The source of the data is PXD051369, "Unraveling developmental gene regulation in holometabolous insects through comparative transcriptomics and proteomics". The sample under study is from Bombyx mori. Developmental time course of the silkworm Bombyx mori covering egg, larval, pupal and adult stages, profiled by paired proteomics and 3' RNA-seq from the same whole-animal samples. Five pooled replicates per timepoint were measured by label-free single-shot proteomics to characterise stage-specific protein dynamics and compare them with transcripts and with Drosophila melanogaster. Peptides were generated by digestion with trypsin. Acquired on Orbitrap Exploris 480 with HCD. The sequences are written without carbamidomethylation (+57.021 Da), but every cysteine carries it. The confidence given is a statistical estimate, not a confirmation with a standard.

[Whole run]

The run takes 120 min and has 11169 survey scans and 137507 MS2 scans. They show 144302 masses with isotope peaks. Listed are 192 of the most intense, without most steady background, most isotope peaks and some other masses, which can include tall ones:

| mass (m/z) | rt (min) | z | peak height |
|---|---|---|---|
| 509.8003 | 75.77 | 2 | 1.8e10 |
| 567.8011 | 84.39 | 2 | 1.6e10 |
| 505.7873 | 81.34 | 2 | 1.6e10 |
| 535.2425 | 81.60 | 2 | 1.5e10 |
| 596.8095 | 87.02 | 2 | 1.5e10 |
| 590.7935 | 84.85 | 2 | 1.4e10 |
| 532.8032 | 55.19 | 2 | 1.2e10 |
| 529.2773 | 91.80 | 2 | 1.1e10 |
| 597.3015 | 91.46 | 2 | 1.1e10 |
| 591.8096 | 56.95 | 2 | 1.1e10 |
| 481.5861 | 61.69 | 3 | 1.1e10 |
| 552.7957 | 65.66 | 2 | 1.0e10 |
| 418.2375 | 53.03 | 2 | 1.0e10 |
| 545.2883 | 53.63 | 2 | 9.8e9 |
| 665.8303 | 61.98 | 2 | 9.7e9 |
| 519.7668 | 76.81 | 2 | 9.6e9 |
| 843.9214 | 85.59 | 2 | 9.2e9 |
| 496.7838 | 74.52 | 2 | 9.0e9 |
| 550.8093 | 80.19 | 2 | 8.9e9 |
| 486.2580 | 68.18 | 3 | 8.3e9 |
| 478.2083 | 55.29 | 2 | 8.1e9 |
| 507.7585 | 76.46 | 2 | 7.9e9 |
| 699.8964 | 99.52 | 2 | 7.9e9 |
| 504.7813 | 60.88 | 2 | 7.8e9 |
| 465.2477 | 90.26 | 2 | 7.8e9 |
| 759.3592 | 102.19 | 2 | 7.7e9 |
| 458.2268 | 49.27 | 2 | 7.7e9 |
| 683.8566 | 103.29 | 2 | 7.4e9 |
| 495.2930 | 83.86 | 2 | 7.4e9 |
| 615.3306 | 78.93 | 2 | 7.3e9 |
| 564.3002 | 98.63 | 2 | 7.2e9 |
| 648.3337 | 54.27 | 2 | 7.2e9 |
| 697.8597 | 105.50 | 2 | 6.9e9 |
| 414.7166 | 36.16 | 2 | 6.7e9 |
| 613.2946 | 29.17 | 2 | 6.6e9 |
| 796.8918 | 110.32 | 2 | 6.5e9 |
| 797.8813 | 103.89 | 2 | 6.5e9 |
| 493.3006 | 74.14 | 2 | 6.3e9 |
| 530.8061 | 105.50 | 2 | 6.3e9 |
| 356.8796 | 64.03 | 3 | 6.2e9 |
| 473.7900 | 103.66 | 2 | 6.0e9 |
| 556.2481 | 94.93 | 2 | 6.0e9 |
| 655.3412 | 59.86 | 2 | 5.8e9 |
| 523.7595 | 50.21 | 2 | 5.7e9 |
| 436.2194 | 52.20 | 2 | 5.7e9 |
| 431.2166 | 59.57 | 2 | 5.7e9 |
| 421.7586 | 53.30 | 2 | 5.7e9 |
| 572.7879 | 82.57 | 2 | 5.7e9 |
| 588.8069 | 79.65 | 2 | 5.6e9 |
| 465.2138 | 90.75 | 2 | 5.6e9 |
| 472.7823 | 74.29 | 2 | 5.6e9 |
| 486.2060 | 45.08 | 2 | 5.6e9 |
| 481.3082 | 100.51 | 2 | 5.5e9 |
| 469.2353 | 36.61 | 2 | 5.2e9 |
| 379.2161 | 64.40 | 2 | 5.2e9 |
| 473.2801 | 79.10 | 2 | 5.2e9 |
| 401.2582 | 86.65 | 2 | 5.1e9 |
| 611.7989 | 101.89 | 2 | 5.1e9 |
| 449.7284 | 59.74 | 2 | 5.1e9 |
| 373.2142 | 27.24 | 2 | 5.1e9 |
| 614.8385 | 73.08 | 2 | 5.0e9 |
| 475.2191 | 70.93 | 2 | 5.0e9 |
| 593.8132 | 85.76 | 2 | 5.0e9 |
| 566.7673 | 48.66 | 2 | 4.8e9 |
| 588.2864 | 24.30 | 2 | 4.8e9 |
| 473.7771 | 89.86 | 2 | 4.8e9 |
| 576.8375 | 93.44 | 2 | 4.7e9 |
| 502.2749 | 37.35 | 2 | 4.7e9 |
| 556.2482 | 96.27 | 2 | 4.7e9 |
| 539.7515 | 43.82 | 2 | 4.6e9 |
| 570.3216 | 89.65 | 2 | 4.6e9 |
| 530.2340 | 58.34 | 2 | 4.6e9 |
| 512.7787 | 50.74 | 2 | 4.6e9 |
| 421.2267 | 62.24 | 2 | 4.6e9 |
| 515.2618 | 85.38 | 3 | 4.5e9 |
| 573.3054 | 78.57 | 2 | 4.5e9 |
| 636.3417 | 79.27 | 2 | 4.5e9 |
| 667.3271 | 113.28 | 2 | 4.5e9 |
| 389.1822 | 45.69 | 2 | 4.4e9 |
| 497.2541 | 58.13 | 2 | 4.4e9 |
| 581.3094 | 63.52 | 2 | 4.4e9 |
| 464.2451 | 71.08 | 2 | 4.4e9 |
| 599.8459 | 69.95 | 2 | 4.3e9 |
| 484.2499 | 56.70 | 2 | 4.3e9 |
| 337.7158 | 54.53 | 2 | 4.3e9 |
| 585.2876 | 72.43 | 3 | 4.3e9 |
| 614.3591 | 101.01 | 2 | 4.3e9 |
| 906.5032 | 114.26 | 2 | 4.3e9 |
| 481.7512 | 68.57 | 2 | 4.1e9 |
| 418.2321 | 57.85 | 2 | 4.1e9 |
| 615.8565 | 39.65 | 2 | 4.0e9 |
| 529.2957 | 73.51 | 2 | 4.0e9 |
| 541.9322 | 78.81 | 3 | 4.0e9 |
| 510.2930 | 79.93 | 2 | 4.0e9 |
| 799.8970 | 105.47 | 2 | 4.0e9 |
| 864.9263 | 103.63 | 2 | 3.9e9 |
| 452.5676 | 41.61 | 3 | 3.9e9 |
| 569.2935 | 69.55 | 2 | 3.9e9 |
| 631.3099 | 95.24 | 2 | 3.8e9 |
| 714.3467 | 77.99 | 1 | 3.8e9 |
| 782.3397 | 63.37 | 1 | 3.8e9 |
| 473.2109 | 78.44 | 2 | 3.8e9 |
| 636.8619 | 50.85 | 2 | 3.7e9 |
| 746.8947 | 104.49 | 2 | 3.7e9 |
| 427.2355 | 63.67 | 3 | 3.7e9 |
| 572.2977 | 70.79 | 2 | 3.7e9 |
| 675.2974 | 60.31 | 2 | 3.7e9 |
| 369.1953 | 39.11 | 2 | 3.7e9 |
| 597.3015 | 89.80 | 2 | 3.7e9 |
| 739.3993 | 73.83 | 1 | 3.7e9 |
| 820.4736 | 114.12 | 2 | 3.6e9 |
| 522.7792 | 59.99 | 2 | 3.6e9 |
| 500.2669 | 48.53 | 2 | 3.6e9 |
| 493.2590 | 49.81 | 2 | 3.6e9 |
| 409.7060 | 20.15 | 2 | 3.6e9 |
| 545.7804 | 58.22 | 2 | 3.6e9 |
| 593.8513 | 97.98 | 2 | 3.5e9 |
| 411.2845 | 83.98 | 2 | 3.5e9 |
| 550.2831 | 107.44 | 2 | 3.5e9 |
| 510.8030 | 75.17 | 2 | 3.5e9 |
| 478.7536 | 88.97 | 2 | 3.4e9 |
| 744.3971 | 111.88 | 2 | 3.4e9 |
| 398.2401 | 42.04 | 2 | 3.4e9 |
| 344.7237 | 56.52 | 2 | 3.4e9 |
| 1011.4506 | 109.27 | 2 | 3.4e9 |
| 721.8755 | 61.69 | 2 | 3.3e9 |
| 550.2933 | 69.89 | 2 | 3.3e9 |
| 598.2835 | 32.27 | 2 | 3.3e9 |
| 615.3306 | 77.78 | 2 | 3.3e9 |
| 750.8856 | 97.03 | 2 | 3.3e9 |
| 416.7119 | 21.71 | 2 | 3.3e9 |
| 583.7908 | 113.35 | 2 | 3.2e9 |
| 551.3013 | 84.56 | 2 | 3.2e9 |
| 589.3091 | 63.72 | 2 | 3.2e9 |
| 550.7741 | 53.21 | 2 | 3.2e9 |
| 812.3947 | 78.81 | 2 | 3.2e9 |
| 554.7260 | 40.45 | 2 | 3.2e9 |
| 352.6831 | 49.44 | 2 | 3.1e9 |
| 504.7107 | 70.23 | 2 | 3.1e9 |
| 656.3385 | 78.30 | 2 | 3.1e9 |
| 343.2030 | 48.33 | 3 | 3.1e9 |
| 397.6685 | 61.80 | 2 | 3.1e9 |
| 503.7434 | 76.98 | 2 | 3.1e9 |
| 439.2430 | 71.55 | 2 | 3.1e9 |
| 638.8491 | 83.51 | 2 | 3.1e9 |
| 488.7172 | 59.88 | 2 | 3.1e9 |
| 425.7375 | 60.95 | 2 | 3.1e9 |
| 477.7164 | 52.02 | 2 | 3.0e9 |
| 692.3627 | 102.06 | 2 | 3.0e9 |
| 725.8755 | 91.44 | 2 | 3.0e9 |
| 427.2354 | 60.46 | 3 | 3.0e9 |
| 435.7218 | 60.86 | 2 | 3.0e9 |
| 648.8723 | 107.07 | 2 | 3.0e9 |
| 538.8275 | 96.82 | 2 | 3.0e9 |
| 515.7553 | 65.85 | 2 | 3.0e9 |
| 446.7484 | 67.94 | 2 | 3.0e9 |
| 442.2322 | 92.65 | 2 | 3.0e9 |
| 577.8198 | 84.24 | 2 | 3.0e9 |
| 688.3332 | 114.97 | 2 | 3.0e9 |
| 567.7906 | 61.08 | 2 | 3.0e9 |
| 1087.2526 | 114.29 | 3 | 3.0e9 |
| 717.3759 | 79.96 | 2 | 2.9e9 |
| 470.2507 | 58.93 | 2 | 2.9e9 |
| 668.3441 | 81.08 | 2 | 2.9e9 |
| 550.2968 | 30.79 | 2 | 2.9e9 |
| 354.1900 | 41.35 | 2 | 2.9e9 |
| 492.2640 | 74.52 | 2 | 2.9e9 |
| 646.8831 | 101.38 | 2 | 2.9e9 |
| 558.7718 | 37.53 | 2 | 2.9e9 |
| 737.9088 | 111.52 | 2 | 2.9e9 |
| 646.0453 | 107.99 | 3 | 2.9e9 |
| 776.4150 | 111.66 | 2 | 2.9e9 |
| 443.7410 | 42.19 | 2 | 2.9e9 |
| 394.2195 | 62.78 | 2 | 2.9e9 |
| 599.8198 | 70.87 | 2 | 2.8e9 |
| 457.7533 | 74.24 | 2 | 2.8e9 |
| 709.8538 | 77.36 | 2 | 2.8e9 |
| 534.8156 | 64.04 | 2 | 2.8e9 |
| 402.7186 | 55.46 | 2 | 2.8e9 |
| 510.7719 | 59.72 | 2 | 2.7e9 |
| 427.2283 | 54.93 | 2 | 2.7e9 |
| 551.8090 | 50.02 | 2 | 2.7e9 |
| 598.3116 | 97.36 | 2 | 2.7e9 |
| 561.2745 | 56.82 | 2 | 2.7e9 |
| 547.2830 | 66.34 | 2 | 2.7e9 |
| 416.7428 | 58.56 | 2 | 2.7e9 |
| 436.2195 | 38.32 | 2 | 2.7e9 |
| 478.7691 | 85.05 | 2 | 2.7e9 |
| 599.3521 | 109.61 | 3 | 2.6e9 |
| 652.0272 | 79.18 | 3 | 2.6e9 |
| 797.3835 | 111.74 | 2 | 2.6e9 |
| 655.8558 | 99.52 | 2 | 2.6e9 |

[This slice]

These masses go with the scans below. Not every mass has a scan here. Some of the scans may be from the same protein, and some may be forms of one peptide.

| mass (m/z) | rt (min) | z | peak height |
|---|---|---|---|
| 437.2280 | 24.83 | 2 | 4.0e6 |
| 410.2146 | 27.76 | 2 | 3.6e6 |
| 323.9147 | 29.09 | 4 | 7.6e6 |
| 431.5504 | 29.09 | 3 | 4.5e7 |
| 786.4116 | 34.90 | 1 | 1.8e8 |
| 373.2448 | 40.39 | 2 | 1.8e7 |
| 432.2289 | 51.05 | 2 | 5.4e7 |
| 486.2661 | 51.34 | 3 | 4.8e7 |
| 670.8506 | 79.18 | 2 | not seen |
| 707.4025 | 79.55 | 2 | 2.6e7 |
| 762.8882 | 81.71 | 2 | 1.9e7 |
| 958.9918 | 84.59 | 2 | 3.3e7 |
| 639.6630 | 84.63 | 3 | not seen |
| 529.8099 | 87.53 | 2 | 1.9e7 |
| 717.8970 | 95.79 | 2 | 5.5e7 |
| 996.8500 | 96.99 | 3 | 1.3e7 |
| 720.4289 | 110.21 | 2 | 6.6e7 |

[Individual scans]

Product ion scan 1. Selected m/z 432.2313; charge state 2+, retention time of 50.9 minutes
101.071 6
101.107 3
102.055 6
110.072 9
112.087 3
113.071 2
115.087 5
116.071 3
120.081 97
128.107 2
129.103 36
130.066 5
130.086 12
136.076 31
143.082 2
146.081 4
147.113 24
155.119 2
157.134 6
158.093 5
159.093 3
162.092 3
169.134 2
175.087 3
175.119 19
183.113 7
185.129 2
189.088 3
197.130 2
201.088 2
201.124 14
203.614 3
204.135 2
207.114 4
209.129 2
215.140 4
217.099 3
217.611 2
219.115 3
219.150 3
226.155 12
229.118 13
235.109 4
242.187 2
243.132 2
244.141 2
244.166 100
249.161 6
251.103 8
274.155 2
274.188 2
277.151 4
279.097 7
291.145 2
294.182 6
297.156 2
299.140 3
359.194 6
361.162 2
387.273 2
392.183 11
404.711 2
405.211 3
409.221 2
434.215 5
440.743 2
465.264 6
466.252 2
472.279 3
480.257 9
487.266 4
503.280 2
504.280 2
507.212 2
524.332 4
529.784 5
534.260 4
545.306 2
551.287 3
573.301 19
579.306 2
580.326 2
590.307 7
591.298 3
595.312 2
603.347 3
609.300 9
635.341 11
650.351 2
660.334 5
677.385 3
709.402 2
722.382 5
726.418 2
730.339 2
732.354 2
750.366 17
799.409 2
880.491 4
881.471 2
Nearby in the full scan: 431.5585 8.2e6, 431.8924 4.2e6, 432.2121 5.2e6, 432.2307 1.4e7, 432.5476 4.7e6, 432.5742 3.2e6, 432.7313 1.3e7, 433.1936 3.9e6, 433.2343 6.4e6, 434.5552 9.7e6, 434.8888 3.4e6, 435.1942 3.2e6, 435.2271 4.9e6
Peaks accounted for:
147.113 y1 +K
244.166 y2 +P
359.194 y3 +D
472.279 y4 +I
635.341 y5 +Y
750.366 y6 +D
229.118 b2 +ID
392.183 b3 +Y
129.103 y1-H2O
130.086 y1-NH3
226.155 y2-H2O
732.354 y6-H2O
201.124 a2
507.212 internal DYID
101.107 imm K
136.076 imm Y
Call: IDYIDPK 0.99

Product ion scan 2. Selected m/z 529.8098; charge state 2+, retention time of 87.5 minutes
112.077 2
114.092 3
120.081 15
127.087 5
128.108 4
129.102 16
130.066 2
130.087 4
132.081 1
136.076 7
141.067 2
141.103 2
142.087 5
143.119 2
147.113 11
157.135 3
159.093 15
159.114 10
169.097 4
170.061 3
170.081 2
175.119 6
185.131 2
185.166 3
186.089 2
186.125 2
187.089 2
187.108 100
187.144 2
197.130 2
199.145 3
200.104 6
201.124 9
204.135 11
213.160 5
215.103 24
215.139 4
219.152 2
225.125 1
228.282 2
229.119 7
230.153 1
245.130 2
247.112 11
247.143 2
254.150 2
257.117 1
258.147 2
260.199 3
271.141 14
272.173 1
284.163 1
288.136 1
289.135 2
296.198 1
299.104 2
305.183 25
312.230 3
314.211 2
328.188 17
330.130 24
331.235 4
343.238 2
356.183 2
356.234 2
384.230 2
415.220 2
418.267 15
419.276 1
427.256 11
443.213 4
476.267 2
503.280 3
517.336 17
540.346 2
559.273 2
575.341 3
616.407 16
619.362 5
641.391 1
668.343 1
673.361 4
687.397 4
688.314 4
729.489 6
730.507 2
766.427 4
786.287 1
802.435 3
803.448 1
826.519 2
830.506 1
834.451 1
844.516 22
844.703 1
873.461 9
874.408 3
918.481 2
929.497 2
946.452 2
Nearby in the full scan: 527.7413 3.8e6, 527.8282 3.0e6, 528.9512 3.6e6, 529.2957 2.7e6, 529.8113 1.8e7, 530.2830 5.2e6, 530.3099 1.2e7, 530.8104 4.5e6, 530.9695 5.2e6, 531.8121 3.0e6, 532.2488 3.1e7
Peaks accounted for:
147.113 y1 +K
204.135 y2 +G
305.183 y3 +T
418.267 y4 +I
517.336 y5 +V
616.407 y6 +V
729.489 y7 +L
844.516 y8 +D
215.103 b2 +DV
330.130 b3 +D
443.213 b4 +L
129.102 y1-H2O
130.087 y1-NH3
186.125 y2-H2O
187.108 a2
415.220 a4
185.166 internal LV-CO
187.144 internal IT-CO
197.130 internal IT-H2O
199.145 internal VV
201.124 internal DL-CO
213.160 internal LV
215.139 internal IT
229.119 internal DL
312.230 internal LVV
328.188 internal VDL
427.256 internal VDLV
Call: DVDLVVITGK 0.99

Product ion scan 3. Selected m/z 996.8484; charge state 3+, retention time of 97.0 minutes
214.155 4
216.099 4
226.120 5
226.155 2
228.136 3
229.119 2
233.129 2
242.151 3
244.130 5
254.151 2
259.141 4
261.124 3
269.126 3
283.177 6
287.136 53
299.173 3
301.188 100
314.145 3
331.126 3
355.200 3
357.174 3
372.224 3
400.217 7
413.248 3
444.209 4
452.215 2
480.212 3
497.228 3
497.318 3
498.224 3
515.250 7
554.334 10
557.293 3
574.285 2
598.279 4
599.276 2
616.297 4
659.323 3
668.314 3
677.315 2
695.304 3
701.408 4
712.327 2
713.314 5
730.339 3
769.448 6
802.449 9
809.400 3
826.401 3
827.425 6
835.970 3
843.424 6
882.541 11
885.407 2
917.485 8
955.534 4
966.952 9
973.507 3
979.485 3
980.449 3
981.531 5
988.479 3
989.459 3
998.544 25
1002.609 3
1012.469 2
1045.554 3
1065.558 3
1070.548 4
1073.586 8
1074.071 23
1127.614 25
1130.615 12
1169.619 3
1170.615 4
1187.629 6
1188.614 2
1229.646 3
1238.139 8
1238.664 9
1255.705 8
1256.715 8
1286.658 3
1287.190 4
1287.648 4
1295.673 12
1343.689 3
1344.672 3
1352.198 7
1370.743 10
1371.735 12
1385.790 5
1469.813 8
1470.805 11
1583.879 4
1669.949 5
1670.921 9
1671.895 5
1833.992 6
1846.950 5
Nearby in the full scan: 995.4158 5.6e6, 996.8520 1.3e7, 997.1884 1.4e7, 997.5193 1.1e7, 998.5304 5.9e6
Peaks accounted for:
301.188 y3 +PGK
554.334 y6 +GPV
701.408 y7 +F
802.449 y8 +T
917.485 y9 +D
1127.614 y11 +PI
1255.705 y12 +K
1370.743 y13 +D
1469.813 y14 +V
1669.949 y16 +SI
287.136 b3 +TGQ
400.217 b4 +L
515.250 b5 +D
616.297 b6 +T
730.339 b7 +N
843.424 b8 +L
1344.672 b25^2
283.177 y3-H2O
1238.664 y12-NH3
1286.658 y24-NH3^2
269.126 b3-H2O
497.228 b5-H2O
498.224 b5-NH3
598.279 b6-H2O
599.276 b6-NH3
712.327 b7-H2O
713.314 b7-NH3
826.401 b8-NH3
259.141 a3
372.224 a4
214.155 internal QL-CO
216.099 internal TN
226.155 internal KP
228.136 internal NL
229.119 internal LD
242.151 internal QL
244.130 internal DK
254.151 internal GPV
299.173 internal GQL
314.145 internal GQQ
331.126 internal DTN
444.209 internal LDTN
1256.715 y12 13C
1371.735 y13 13C
1470.805 y14 13C
Call: TGQLDTNLGQQYSIVDKPIDTFGPVPGK 0.99

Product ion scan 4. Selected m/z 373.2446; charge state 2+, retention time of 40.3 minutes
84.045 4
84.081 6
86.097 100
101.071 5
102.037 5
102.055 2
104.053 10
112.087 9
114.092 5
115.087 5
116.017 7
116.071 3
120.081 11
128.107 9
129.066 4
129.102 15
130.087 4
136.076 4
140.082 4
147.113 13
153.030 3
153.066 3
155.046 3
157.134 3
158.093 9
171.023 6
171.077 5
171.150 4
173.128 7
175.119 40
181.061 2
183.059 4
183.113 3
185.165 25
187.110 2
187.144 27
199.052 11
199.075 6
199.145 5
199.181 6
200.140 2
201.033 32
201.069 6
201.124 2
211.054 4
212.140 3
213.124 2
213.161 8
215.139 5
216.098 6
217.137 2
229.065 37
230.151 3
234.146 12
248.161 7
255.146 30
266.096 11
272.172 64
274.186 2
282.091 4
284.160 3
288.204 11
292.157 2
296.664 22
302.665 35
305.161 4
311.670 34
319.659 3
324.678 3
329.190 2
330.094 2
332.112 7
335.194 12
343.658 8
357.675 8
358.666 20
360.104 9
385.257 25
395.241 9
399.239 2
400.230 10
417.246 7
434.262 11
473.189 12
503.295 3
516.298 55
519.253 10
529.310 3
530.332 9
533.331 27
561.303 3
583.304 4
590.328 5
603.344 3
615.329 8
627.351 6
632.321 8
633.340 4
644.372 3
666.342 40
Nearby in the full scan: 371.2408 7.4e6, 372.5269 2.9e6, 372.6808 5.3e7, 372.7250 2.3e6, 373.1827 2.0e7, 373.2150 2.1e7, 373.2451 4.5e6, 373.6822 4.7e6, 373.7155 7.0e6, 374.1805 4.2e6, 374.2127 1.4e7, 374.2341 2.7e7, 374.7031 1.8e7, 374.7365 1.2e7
Peaks accounted for:
147.113 y1 +K
234.146 y2 +S
335.194 y3 +T
434.262 y4 +V
533.331 y5 +V
213.161 b2 +LV
129.102 y1-H2O
130.087 y1-NH3
185.165 a2
84.081 imm K-NH3
86.097 imm L/I
Call: LVVVTSK 0.95

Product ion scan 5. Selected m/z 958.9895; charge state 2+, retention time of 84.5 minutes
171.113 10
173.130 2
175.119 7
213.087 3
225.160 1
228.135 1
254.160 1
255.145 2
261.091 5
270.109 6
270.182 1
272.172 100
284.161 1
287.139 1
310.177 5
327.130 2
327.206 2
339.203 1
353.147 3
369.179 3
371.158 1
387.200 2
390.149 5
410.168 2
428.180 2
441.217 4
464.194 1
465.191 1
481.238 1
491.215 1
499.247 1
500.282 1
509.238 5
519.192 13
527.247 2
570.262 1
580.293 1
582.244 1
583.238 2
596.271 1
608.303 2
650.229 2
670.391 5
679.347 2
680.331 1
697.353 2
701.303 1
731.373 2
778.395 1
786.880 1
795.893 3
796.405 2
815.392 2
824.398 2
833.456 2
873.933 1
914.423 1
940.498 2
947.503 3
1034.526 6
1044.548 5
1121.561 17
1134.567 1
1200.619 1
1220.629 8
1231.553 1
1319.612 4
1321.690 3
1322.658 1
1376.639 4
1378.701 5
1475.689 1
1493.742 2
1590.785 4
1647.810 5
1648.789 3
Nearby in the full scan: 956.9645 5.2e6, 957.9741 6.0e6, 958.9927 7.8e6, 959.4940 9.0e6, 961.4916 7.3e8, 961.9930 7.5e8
Peaks accounted for:
175.119 y1 +R
272.172 y2 +P
387.200 y3 +D
500.282 y4 +I
670.391 y6 +GL
833.456 y7 +Y
947.503 y8 +N
1034.526 y9 +S
1121.561 y10 +S
1220.629 y11 +V
1321.690 y12 +T
1378.701 y13 +G
1493.742 y14 +D
1590.785 y15 +P
795.893 y15^2
1647.810 y16 +G
824.398 y16^2
873.933 y17^2 +V
171.113 b2 +AV
270.182 b3 +V
327.206 b4 +G
697.353 b8
254.160 y2-H2O
255.145 y2-NH3
786.880 y15-H2O^2
815.392 y16-H2O^2
679.347 b8-H2O
213.087 internal PD
270.109 internal GPD
327.130 internal GPDG
369.179 internal VGPD
371.158 internal PDGT
Call: AVVGPDGTVSSNYGLIDPR 0.99

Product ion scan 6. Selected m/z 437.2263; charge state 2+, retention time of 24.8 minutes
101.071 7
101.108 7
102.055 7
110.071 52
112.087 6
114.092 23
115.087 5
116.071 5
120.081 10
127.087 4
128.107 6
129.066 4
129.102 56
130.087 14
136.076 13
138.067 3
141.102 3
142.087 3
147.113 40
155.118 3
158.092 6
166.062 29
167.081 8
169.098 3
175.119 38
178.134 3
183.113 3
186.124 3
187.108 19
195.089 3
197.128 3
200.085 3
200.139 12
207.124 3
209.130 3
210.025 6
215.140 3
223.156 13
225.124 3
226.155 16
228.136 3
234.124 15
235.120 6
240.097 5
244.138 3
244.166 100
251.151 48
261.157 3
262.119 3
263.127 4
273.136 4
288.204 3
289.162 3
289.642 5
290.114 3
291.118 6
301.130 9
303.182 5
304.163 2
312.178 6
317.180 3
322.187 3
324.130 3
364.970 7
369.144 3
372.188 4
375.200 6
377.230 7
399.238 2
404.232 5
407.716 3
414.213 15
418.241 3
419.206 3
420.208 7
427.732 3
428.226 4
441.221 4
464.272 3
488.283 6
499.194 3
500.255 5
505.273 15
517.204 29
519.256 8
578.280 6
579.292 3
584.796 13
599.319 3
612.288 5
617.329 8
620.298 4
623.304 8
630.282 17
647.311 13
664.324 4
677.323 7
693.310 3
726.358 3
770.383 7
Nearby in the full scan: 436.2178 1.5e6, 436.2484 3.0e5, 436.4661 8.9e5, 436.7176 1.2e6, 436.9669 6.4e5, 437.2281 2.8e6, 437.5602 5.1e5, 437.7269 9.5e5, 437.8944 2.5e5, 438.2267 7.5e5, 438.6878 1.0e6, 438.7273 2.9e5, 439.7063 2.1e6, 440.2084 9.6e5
Peaks accounted for:
147.113 y1 +K
244.166 y2 +P
623.304 y5 +YTD
251.151 b2 +IH
414.213 b3 +Y
129.102 y1-H2O
130.087 y1-NH3
226.155 y2-H2O
223.156 a2
428.226 precursor-H2O^2
517.204 internal HYTD
101.108 imm K
110.071 imm H
136.076 imm Y
Call: IHYTDPK 0.95

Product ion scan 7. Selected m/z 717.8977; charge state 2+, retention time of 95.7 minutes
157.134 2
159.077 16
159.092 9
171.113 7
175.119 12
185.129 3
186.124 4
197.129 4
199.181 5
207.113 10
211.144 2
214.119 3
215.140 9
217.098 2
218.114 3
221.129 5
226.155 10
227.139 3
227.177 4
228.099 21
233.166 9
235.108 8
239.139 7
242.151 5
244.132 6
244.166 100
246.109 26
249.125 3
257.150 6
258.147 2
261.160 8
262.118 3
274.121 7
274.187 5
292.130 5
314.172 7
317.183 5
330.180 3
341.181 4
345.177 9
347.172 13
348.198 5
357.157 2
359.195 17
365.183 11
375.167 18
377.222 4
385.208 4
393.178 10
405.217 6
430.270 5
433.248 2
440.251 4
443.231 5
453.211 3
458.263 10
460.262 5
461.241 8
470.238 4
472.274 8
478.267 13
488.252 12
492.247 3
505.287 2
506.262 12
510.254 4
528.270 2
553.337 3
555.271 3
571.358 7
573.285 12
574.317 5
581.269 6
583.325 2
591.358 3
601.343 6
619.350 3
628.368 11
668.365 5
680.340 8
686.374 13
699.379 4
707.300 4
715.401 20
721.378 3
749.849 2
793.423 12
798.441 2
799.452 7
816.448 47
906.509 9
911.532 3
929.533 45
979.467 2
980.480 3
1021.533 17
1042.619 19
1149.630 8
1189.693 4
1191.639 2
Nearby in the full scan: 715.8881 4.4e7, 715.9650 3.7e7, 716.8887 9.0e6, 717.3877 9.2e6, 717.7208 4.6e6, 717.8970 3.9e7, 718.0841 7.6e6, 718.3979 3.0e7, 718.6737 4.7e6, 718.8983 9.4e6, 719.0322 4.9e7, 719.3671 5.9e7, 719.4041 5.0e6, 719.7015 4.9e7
Peaks accounted for:
244.166 y2 +PK
359.195 y3 +D
472.274 y4 +I
628.368 y6 +GV
715.401 y7 +S
816.448 y8 +T
929.533 y9 +L
1042.619 y10 +L
1189.693 y11 +F
159.077 b2 +TG
246.109 b3 +S
393.178 b4 +F
506.262 b5 +L
619.350 b6 +L
1191.639 b12
226.155 y2-H2O
227.139 y2-NH3
341.181 y3-H2O
553.337 y5-H2O
798.441 y8-H2O
228.099 b3-H2O
375.167 b4-H2O
488.252 b5-H2O
218.114 a3
365.183 a4
478.267 a5
197.129 internal LT-H2O
199.181 internal LL-CO
207.113 internal SF-CO
215.140 internal LT
217.098 internal SF-H2O
227.177 internal LL
233.166 internal FL-CO
235.108 internal SF
261.160 internal FL
274.121 internal GSF-H2O
292.130 internal GSF
345.177 internal TSGV
385.208 internal GVID
405.217 internal GSFL
Call: TGSFLLTSGVIDPK 0.99

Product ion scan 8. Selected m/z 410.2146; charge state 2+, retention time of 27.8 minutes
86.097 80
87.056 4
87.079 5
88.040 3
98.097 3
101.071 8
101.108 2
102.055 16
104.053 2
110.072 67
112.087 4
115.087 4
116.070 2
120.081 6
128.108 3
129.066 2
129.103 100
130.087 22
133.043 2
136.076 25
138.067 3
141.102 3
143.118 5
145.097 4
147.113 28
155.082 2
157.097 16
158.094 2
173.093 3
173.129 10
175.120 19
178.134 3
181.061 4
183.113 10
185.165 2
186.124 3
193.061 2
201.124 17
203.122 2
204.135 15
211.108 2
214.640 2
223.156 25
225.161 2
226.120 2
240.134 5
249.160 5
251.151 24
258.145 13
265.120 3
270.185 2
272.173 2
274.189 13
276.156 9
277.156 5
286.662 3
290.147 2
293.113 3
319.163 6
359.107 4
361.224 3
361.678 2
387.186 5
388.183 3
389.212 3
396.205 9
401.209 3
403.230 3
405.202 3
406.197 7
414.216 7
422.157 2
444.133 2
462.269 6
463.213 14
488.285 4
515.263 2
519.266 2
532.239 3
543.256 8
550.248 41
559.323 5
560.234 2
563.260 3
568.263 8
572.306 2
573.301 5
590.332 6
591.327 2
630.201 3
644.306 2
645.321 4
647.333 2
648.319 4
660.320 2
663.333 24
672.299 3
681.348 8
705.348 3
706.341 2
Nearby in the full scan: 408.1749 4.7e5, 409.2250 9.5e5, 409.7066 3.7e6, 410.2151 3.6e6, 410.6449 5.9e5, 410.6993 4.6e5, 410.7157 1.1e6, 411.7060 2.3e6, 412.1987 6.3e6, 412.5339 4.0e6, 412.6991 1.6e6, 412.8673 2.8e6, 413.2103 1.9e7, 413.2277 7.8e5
Peaks accounted for:
147.113 y1 +K
204.135 y2 +G
319.163 y3 +D
406.197 y4 +S
463.213 y5 +G
550.248 y6 +S
663.333 y7 +L
157.097 b2 +GV
270.185 b3 +L
130.087 y1-NH3
186.124 y2-H2O
388.183 y4-H2O
532.239 y6-H2O
645.321 y7-H2O
129.103 a2
401.209 precursor-H2O^2
173.129 internal LS-CO
183.113 internal LS-H2O
201.124 internal LS
240.134 internal LSG-H2O
258.145 internal LSG
86.097 imm L/I
88.040 imm D
101.108 imm K
Call: GVLSGSDGK 0.99

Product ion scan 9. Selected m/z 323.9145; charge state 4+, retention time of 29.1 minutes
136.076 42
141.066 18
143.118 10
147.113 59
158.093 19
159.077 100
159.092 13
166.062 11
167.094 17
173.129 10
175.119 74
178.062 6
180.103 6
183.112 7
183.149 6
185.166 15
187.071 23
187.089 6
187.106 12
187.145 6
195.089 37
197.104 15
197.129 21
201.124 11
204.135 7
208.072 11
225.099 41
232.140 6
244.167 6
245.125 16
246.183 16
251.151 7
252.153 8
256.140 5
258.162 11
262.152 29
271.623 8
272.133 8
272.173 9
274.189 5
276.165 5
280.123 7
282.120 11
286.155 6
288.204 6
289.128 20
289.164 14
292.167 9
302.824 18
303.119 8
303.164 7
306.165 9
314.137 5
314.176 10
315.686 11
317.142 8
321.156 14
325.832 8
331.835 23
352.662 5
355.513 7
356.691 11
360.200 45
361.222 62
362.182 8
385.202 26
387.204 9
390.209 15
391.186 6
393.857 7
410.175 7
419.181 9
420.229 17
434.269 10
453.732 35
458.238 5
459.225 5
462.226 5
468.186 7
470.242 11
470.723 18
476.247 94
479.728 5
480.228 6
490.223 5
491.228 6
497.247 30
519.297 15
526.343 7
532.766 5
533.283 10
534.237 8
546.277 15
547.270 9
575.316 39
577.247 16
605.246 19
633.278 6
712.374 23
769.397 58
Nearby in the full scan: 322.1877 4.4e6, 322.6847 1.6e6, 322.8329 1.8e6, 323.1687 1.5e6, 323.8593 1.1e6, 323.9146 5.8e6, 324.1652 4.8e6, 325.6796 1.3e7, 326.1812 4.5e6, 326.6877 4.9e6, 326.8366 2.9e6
Peaks accounted for:
175.119 y1 +R
262.152 y2 +S
361.222 y3 +V
476.247 y4 +D
575.316 y5 +V
712.374 y6 +H
356.691 y6^2
769.397 y7 +G
385.202 y7^2
453.732 y8^2 +H
302.824 y8^3
497.247 y9^2 +S
331.835 y9^3
532.766 y10^2 +A
355.513 y10^3
393.857 y11^3 +D
158.093 y1-NH3
245.125 y2-NH3
458.238 y4-H2O
459.225 y4-NH3
201.124 a2
282.120 internal SHG
419.181 internal SHGH
Call: LDASHGHVDVSR 0.99

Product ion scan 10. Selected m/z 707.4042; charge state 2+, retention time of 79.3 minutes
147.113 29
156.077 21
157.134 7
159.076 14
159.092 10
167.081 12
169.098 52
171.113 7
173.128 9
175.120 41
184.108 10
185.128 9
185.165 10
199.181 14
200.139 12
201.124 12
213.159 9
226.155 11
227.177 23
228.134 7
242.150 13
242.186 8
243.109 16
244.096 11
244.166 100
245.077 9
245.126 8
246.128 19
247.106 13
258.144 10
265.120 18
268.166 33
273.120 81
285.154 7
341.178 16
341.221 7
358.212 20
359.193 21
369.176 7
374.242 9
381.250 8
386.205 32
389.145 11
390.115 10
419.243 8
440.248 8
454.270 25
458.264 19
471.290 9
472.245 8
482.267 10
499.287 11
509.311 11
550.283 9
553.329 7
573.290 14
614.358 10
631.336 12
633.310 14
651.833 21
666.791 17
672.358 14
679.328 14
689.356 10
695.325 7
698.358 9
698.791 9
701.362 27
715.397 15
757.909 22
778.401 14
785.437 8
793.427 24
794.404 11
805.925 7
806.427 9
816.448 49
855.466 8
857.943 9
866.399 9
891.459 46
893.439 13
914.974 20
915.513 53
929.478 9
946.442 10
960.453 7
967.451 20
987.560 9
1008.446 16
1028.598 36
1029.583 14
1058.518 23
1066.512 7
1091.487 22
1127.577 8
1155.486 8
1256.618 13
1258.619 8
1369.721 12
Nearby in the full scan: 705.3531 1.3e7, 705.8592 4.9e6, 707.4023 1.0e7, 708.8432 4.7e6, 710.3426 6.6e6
Peaks accounted for:
147.113 y1 +K
244.166 y2 +P
359.193 y3 +D
458.264 y4 +V
614.358 y6 +GV
715.397 y7 +T
816.448 y8 +T
915.513 y9 +V
1028.598 y10 +L
159.076 b2 +TG
273.120 b3 +N
386.205 b4 +L
499.287 b5 +L
226.155 y2-H2O
341.178 y3-H2O
440.248 y4-H2O
369.176 b4-NH3
482.267 b5-NH3
245.126 a3
358.212 a4
258.144 internal TGV
285.154 internal GNL
341.221 internal NLL
Call: TGNLLVTTGVVDPK 0.99
Probable second peptide in the scan: QMM(ox)DDVEMMIR (2+, m/z 707.80): y1 175.120, y3 419.243, y4 550.283, y5 679.328, y6 778.401, y8 1008.446, y9 1155.486

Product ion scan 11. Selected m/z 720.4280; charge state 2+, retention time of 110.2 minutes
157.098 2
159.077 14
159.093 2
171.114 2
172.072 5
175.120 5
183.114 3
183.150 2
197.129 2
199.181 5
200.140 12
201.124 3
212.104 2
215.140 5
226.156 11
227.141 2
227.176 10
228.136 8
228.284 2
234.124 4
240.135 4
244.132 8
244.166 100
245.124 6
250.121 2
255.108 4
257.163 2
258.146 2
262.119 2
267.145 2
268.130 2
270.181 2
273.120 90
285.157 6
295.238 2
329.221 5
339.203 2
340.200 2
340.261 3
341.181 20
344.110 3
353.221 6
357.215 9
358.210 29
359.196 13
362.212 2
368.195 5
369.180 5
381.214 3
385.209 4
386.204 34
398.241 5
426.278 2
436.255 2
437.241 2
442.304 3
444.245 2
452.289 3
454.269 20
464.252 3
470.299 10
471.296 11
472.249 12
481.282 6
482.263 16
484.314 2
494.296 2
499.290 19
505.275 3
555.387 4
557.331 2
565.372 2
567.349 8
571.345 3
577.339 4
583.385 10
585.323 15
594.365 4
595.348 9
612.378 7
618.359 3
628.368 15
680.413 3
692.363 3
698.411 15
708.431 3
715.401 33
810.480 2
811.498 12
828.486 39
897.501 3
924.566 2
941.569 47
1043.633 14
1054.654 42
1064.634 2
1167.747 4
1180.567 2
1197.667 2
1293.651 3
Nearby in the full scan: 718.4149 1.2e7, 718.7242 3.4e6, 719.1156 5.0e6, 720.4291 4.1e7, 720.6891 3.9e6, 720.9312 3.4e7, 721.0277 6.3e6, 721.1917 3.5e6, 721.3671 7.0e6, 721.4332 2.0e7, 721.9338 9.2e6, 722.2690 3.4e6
Peaks accounted for:
244.166 y2 +PK
359.196 y3 +D
571.345 y5 +VL
628.368 y6 +G
715.401 y7 +S
828.486 y8 +L
941.569 y9 +L
1054.654 y10 +L
1167.747 y11 +I
159.077 b2 +TG
273.120 b3 +N
386.204 b4 +I
499.290 b5 +L
612.378 b6 +L
226.156 y2-H2O
227.141 y2-NH3
341.181 y3-H2O
454.269 y4-H2O
810.480 y8-H2O
255.108 b3-H2O
368.195 b4-H2O
369.180 b4-NH3
481.282 b5-H2O
482.263 b5-NH3
594.365 b6-H2O
595.348 b6-NH3
708.431 b7-NH3
1064.634 b11-NH3
245.124 a3
358.210 a4
471.296 a5
157.098 internal GV
172.072 internal GN
183.114 internal LS-H2O
199.181 internal IL-CO
200.140 internal NI-CO
201.124 internal LS
227.176 internal IL
228.136 internal NI
240.135 internal LSG-H2O
244.132 internal SGV
258.146 internal LSG
270.181 internal GVL
285.157 internal GNI
340.261 internal ILL
357.215 internal LSGV
385.209 internal GVLD
398.241 internal GNIL
Call: TGNILLLSGVLDPK 0.99
Probable second peptide in the scan: NFELNIHLEGNFDLTGATR (3+, m/z 721.03): y1 175.120, b2 262.119, y5 505.275, y6 618.359, y11 1180.567, y12 1293.651

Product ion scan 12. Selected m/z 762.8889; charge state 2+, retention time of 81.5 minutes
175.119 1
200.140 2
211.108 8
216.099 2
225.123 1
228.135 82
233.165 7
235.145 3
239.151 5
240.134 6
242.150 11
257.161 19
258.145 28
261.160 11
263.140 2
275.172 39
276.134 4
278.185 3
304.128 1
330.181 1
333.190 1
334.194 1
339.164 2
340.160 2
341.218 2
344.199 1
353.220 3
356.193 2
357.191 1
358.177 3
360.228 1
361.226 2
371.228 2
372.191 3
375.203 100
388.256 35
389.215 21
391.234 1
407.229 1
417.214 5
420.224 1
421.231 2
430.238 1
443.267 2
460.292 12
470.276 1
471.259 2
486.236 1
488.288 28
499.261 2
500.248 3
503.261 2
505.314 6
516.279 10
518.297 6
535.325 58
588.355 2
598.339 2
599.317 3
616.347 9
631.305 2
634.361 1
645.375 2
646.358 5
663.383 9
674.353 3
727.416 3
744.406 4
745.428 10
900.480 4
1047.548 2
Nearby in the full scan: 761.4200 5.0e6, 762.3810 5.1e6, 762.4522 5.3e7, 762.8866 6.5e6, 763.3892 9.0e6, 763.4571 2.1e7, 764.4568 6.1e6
Peaks accounted for:
516.279 y5
631.305 y6 +D
900.480 y9 +GVL
1047.548 y10 +F
263.140 b2 +VY
235.145 a2
Call: VYTNFGVLDPNTGK 0.90

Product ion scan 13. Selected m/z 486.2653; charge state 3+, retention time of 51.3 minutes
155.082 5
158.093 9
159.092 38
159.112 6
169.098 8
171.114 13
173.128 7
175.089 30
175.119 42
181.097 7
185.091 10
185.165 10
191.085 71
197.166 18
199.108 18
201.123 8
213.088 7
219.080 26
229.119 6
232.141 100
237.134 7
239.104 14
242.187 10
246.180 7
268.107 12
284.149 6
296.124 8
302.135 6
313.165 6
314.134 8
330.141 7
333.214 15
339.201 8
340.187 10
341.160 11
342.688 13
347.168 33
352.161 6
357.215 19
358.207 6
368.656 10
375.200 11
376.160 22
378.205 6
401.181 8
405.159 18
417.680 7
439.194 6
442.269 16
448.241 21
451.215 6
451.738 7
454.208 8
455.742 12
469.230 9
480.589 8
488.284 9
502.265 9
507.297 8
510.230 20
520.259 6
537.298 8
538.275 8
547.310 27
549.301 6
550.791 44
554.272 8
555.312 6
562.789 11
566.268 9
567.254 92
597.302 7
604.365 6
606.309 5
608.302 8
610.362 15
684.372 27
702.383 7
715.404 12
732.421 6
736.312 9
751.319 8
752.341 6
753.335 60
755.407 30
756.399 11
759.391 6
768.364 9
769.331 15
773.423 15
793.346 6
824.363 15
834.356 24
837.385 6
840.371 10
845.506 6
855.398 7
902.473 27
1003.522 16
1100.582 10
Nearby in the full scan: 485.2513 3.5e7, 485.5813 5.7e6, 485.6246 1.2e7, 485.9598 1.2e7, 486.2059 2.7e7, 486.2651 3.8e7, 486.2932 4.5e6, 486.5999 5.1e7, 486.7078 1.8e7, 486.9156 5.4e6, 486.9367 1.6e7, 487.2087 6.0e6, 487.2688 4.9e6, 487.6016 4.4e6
Peaks accounted for:
246.180 y2 +VK
333.214 y3 +S
448.241 y4 +D
547.310 y5 +V
684.372 y6 +H
342.688 y6^2
755.407 y7 +A
378.205 y7^2
902.473 y8 +F
451.738 y8^2
1003.522 y9 +T
502.265 y9^2
1100.582 y10 +P
550.791 y10^2
608.302 y11^2 +D
242.187 b2 +KL
357.215 b3 +D
555.312 b5 +PT
702.383 b6 +F
773.423 b7 +A
455.742 b8^2 +H
562.789 b10^2 +VD
606.309 b11^2 +S
339.201 b3-H2O
340.187 b3-NH3
537.298 b5-H2O
756.399 b7-NH3
554.272 b10-NH3^2
597.302 b11-H2O^2
480.589 precursor-NH3^3
296.124 internal DPT-H2O
302.135 internal VDS
314.134 internal DPT
352.161 internal HVD
439.194 internal HVDS
Call: KLDPTFAHVDSVK 0.99

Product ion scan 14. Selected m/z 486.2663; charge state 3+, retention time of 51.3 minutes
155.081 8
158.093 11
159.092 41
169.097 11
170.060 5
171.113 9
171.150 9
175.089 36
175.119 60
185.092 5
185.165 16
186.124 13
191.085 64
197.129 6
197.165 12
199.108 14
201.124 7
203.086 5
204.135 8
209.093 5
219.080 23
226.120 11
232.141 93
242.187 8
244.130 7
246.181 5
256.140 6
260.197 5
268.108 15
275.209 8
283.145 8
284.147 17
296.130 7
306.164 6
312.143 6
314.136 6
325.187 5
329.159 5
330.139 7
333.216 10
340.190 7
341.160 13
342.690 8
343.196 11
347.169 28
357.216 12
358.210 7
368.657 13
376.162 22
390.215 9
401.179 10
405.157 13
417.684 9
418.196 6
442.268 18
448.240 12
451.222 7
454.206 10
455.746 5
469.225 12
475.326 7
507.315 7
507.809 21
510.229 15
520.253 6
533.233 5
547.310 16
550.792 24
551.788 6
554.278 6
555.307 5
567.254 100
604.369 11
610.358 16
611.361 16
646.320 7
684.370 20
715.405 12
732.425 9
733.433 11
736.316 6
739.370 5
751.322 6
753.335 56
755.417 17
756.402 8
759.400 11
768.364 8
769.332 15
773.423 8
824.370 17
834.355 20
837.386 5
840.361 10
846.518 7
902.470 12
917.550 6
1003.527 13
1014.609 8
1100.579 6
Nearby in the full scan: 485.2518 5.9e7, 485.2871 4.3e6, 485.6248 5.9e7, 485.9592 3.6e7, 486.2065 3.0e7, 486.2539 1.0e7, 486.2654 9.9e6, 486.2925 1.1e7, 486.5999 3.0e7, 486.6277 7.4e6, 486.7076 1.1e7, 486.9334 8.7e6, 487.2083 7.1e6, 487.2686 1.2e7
Same precursor as scan 13 and at about the same time. Recurring here: that scan's y5, y6, y6^2, y7, y8, y9, y10 and y10^2.
Peaks accounted for:
246.181 y2 +VK
333.216 y3 +S
448.240 y4 +D
547.310 y5 +V
684.370 y6 +H
342.690 y6^2
755.417 y7 +A
902.470 y8 +F
1003.527 y9 +T
1100.579 y10 +P
550.792 y10^2
242.187 b2 +KL
357.216 b3 +D
555.307 b5 +PT
773.423 b7 +FA
455.746 b8^2 +H
340.190 b3-NH3
756.402 b7-NH3
554.278 b10-NH3^2
Call: KLDPTFAHVDSVK 0.90

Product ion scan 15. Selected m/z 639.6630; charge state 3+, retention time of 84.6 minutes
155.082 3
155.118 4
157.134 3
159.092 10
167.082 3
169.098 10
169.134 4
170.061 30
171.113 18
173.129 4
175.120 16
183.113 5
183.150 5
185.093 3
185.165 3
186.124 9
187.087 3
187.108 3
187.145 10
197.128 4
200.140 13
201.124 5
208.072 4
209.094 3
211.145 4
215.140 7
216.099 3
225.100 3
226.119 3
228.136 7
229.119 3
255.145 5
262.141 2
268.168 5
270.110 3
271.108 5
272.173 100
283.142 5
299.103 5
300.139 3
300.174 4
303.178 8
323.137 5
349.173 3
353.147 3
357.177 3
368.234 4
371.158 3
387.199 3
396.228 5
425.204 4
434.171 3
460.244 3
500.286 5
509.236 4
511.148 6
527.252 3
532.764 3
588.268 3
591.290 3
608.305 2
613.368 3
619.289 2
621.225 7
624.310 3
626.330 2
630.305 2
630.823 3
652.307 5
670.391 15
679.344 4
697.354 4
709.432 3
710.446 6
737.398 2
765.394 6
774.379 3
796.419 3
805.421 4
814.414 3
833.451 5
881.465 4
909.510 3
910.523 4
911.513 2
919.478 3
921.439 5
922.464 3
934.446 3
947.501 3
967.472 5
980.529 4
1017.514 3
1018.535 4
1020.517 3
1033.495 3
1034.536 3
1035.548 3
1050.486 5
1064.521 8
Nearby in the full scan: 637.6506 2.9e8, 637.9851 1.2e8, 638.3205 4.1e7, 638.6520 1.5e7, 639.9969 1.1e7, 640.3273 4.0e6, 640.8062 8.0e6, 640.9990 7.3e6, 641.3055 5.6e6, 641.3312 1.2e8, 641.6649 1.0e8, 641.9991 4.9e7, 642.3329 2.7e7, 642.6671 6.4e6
The same neutral mass as scan 5, at another charge and at about the same time. Recurring here: that scan's y1, y2, y3, y4, y6, y7, y8 and y9.
Peaks accounted for:
175.120 y1 +R
272.173 y2 +P
387.199 y3 +D
500.286 y4 +I
613.368 y5 +L
670.391 y6 +G
833.451 y7 +Y
947.501 y8 +N
1034.536 y9 +S
171.113 b2 +AV
697.354 b8
796.419 b9 +V
255.145 y2-NH3
1017.514 y9-NH3
679.344 b8-H2O
270.110 internal GPD
371.158 internal PDGT
1035.548 y9 13C
Call: AVVGPDGTVSSNYGLIDPR 0.99

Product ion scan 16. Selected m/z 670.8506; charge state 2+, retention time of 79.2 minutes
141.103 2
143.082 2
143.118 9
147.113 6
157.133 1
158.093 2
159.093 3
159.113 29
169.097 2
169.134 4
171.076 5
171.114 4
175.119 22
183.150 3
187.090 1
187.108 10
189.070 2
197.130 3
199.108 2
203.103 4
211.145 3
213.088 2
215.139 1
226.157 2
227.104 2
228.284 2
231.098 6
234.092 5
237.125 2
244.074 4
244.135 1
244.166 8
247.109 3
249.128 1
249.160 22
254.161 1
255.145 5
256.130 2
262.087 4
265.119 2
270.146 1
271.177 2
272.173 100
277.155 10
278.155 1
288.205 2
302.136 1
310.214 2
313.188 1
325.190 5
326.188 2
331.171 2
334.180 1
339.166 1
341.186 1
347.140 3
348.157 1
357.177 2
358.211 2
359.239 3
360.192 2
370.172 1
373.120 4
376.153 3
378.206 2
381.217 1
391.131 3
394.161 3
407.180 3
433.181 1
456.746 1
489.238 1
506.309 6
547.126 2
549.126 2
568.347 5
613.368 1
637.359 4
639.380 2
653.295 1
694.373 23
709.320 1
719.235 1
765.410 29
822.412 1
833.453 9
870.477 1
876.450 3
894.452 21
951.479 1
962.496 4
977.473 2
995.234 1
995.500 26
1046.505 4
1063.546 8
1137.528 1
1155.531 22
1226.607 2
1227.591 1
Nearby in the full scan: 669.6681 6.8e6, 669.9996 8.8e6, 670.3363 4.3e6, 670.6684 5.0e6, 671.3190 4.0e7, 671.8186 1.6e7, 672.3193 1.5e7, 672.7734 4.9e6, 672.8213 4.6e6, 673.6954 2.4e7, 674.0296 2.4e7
Peaks accounted for:
175.119 y1 +R
272.173 y2 +P
613.368 y5 +IID
833.453 y7 +YG
962.496 y8 +E
1063.546 y9 +T
1226.607 y10 +Y
277.155 b2 +IY
378.206 b3 +T
158.093 y1-NH3
254.161 y2-H2O
255.145 y2-NH3
370.172 y3-NH3
360.192 b3-H2O
489.238 b4-H2O
709.320 b6-H2O
822.412 b7-H2O
249.160 a2
334.180 internal YGI
376.153 internal YTE-H2O
394.161 internal YTE
Call: IYTEYGIIDPR selected as M+1 0.99

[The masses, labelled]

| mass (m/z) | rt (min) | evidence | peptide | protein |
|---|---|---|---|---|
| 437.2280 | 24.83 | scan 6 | IHYTDPK | FERM domain-containing protein (A0A8R2R863) |
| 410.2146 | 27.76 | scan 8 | GVLSGSDGK | FERM domain-containing protein (A0A8R2R863) |
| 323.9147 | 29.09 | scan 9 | LDASHGHVDVSR | FERM domain-containing protein (A0A8R2R863) |
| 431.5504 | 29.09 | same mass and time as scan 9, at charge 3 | LDASHGHVDVSR | FERM domain-containing protein (A0A8R2R863) |
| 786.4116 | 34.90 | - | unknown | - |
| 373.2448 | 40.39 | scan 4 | LVVVTSK | FERM domain-containing protein (A0A8R2R863) |
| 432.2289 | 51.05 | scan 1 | IDYIDPK | FERM domain-containing protein (A0A8R2R863) |
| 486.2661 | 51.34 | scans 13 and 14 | KLDPTFAHVDSVK | FERM domain-containing protein (A0A8R2R863) |
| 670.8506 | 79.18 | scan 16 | IYTEYGIIDPR selected as M+1 | FERM domain-containing protein (A0A8R2R863) |
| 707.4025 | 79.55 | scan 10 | TGNLLVTTGVVDPK | FERM domain-containing protein (A0A8R2R863) |
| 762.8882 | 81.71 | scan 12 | VYTNFGVLDPNTGK | FERM domain-containing protein (A0A8R2R863) |
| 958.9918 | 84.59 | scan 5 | AVVGPDGTVSSNYGLIDPR | FERM domain-containing protein (A0A8R2R863) |
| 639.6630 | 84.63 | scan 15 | AVVGPDGTVSSNYGLIDPR | FERM domain-containing protein (A0A8R2R863) |
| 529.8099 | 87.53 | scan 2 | DVDLVVITGK | FERM domain-containing protein (A0A8R2R863) |
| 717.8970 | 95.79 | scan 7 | TGSFLLTSGVIDPK | FERM domain-containing protein (A0A8R2R863) |
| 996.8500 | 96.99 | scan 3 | TGQLDTNLGQQYSIVDKPIDTFGPVPGK | FERM domain-containing protein (A0A8R2R863) |
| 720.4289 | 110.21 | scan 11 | TGNILLLSGVLDPK | FERM domain-containing protein (A0A8R2R863) |

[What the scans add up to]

- Scans 1, 2, 3, 4, 5, 6, 7, 8, 9, 10, 11, 12, 13, 14, 15 and 16: 14 peptides of FERM domain-containing protein (A0A8R2R863). These scans cover residues 805-814, 822-852, 856-862, 877-890, 918-924, 931-963, 988-1029, 1068-1088 and 1103-1116 of its 3034 residues.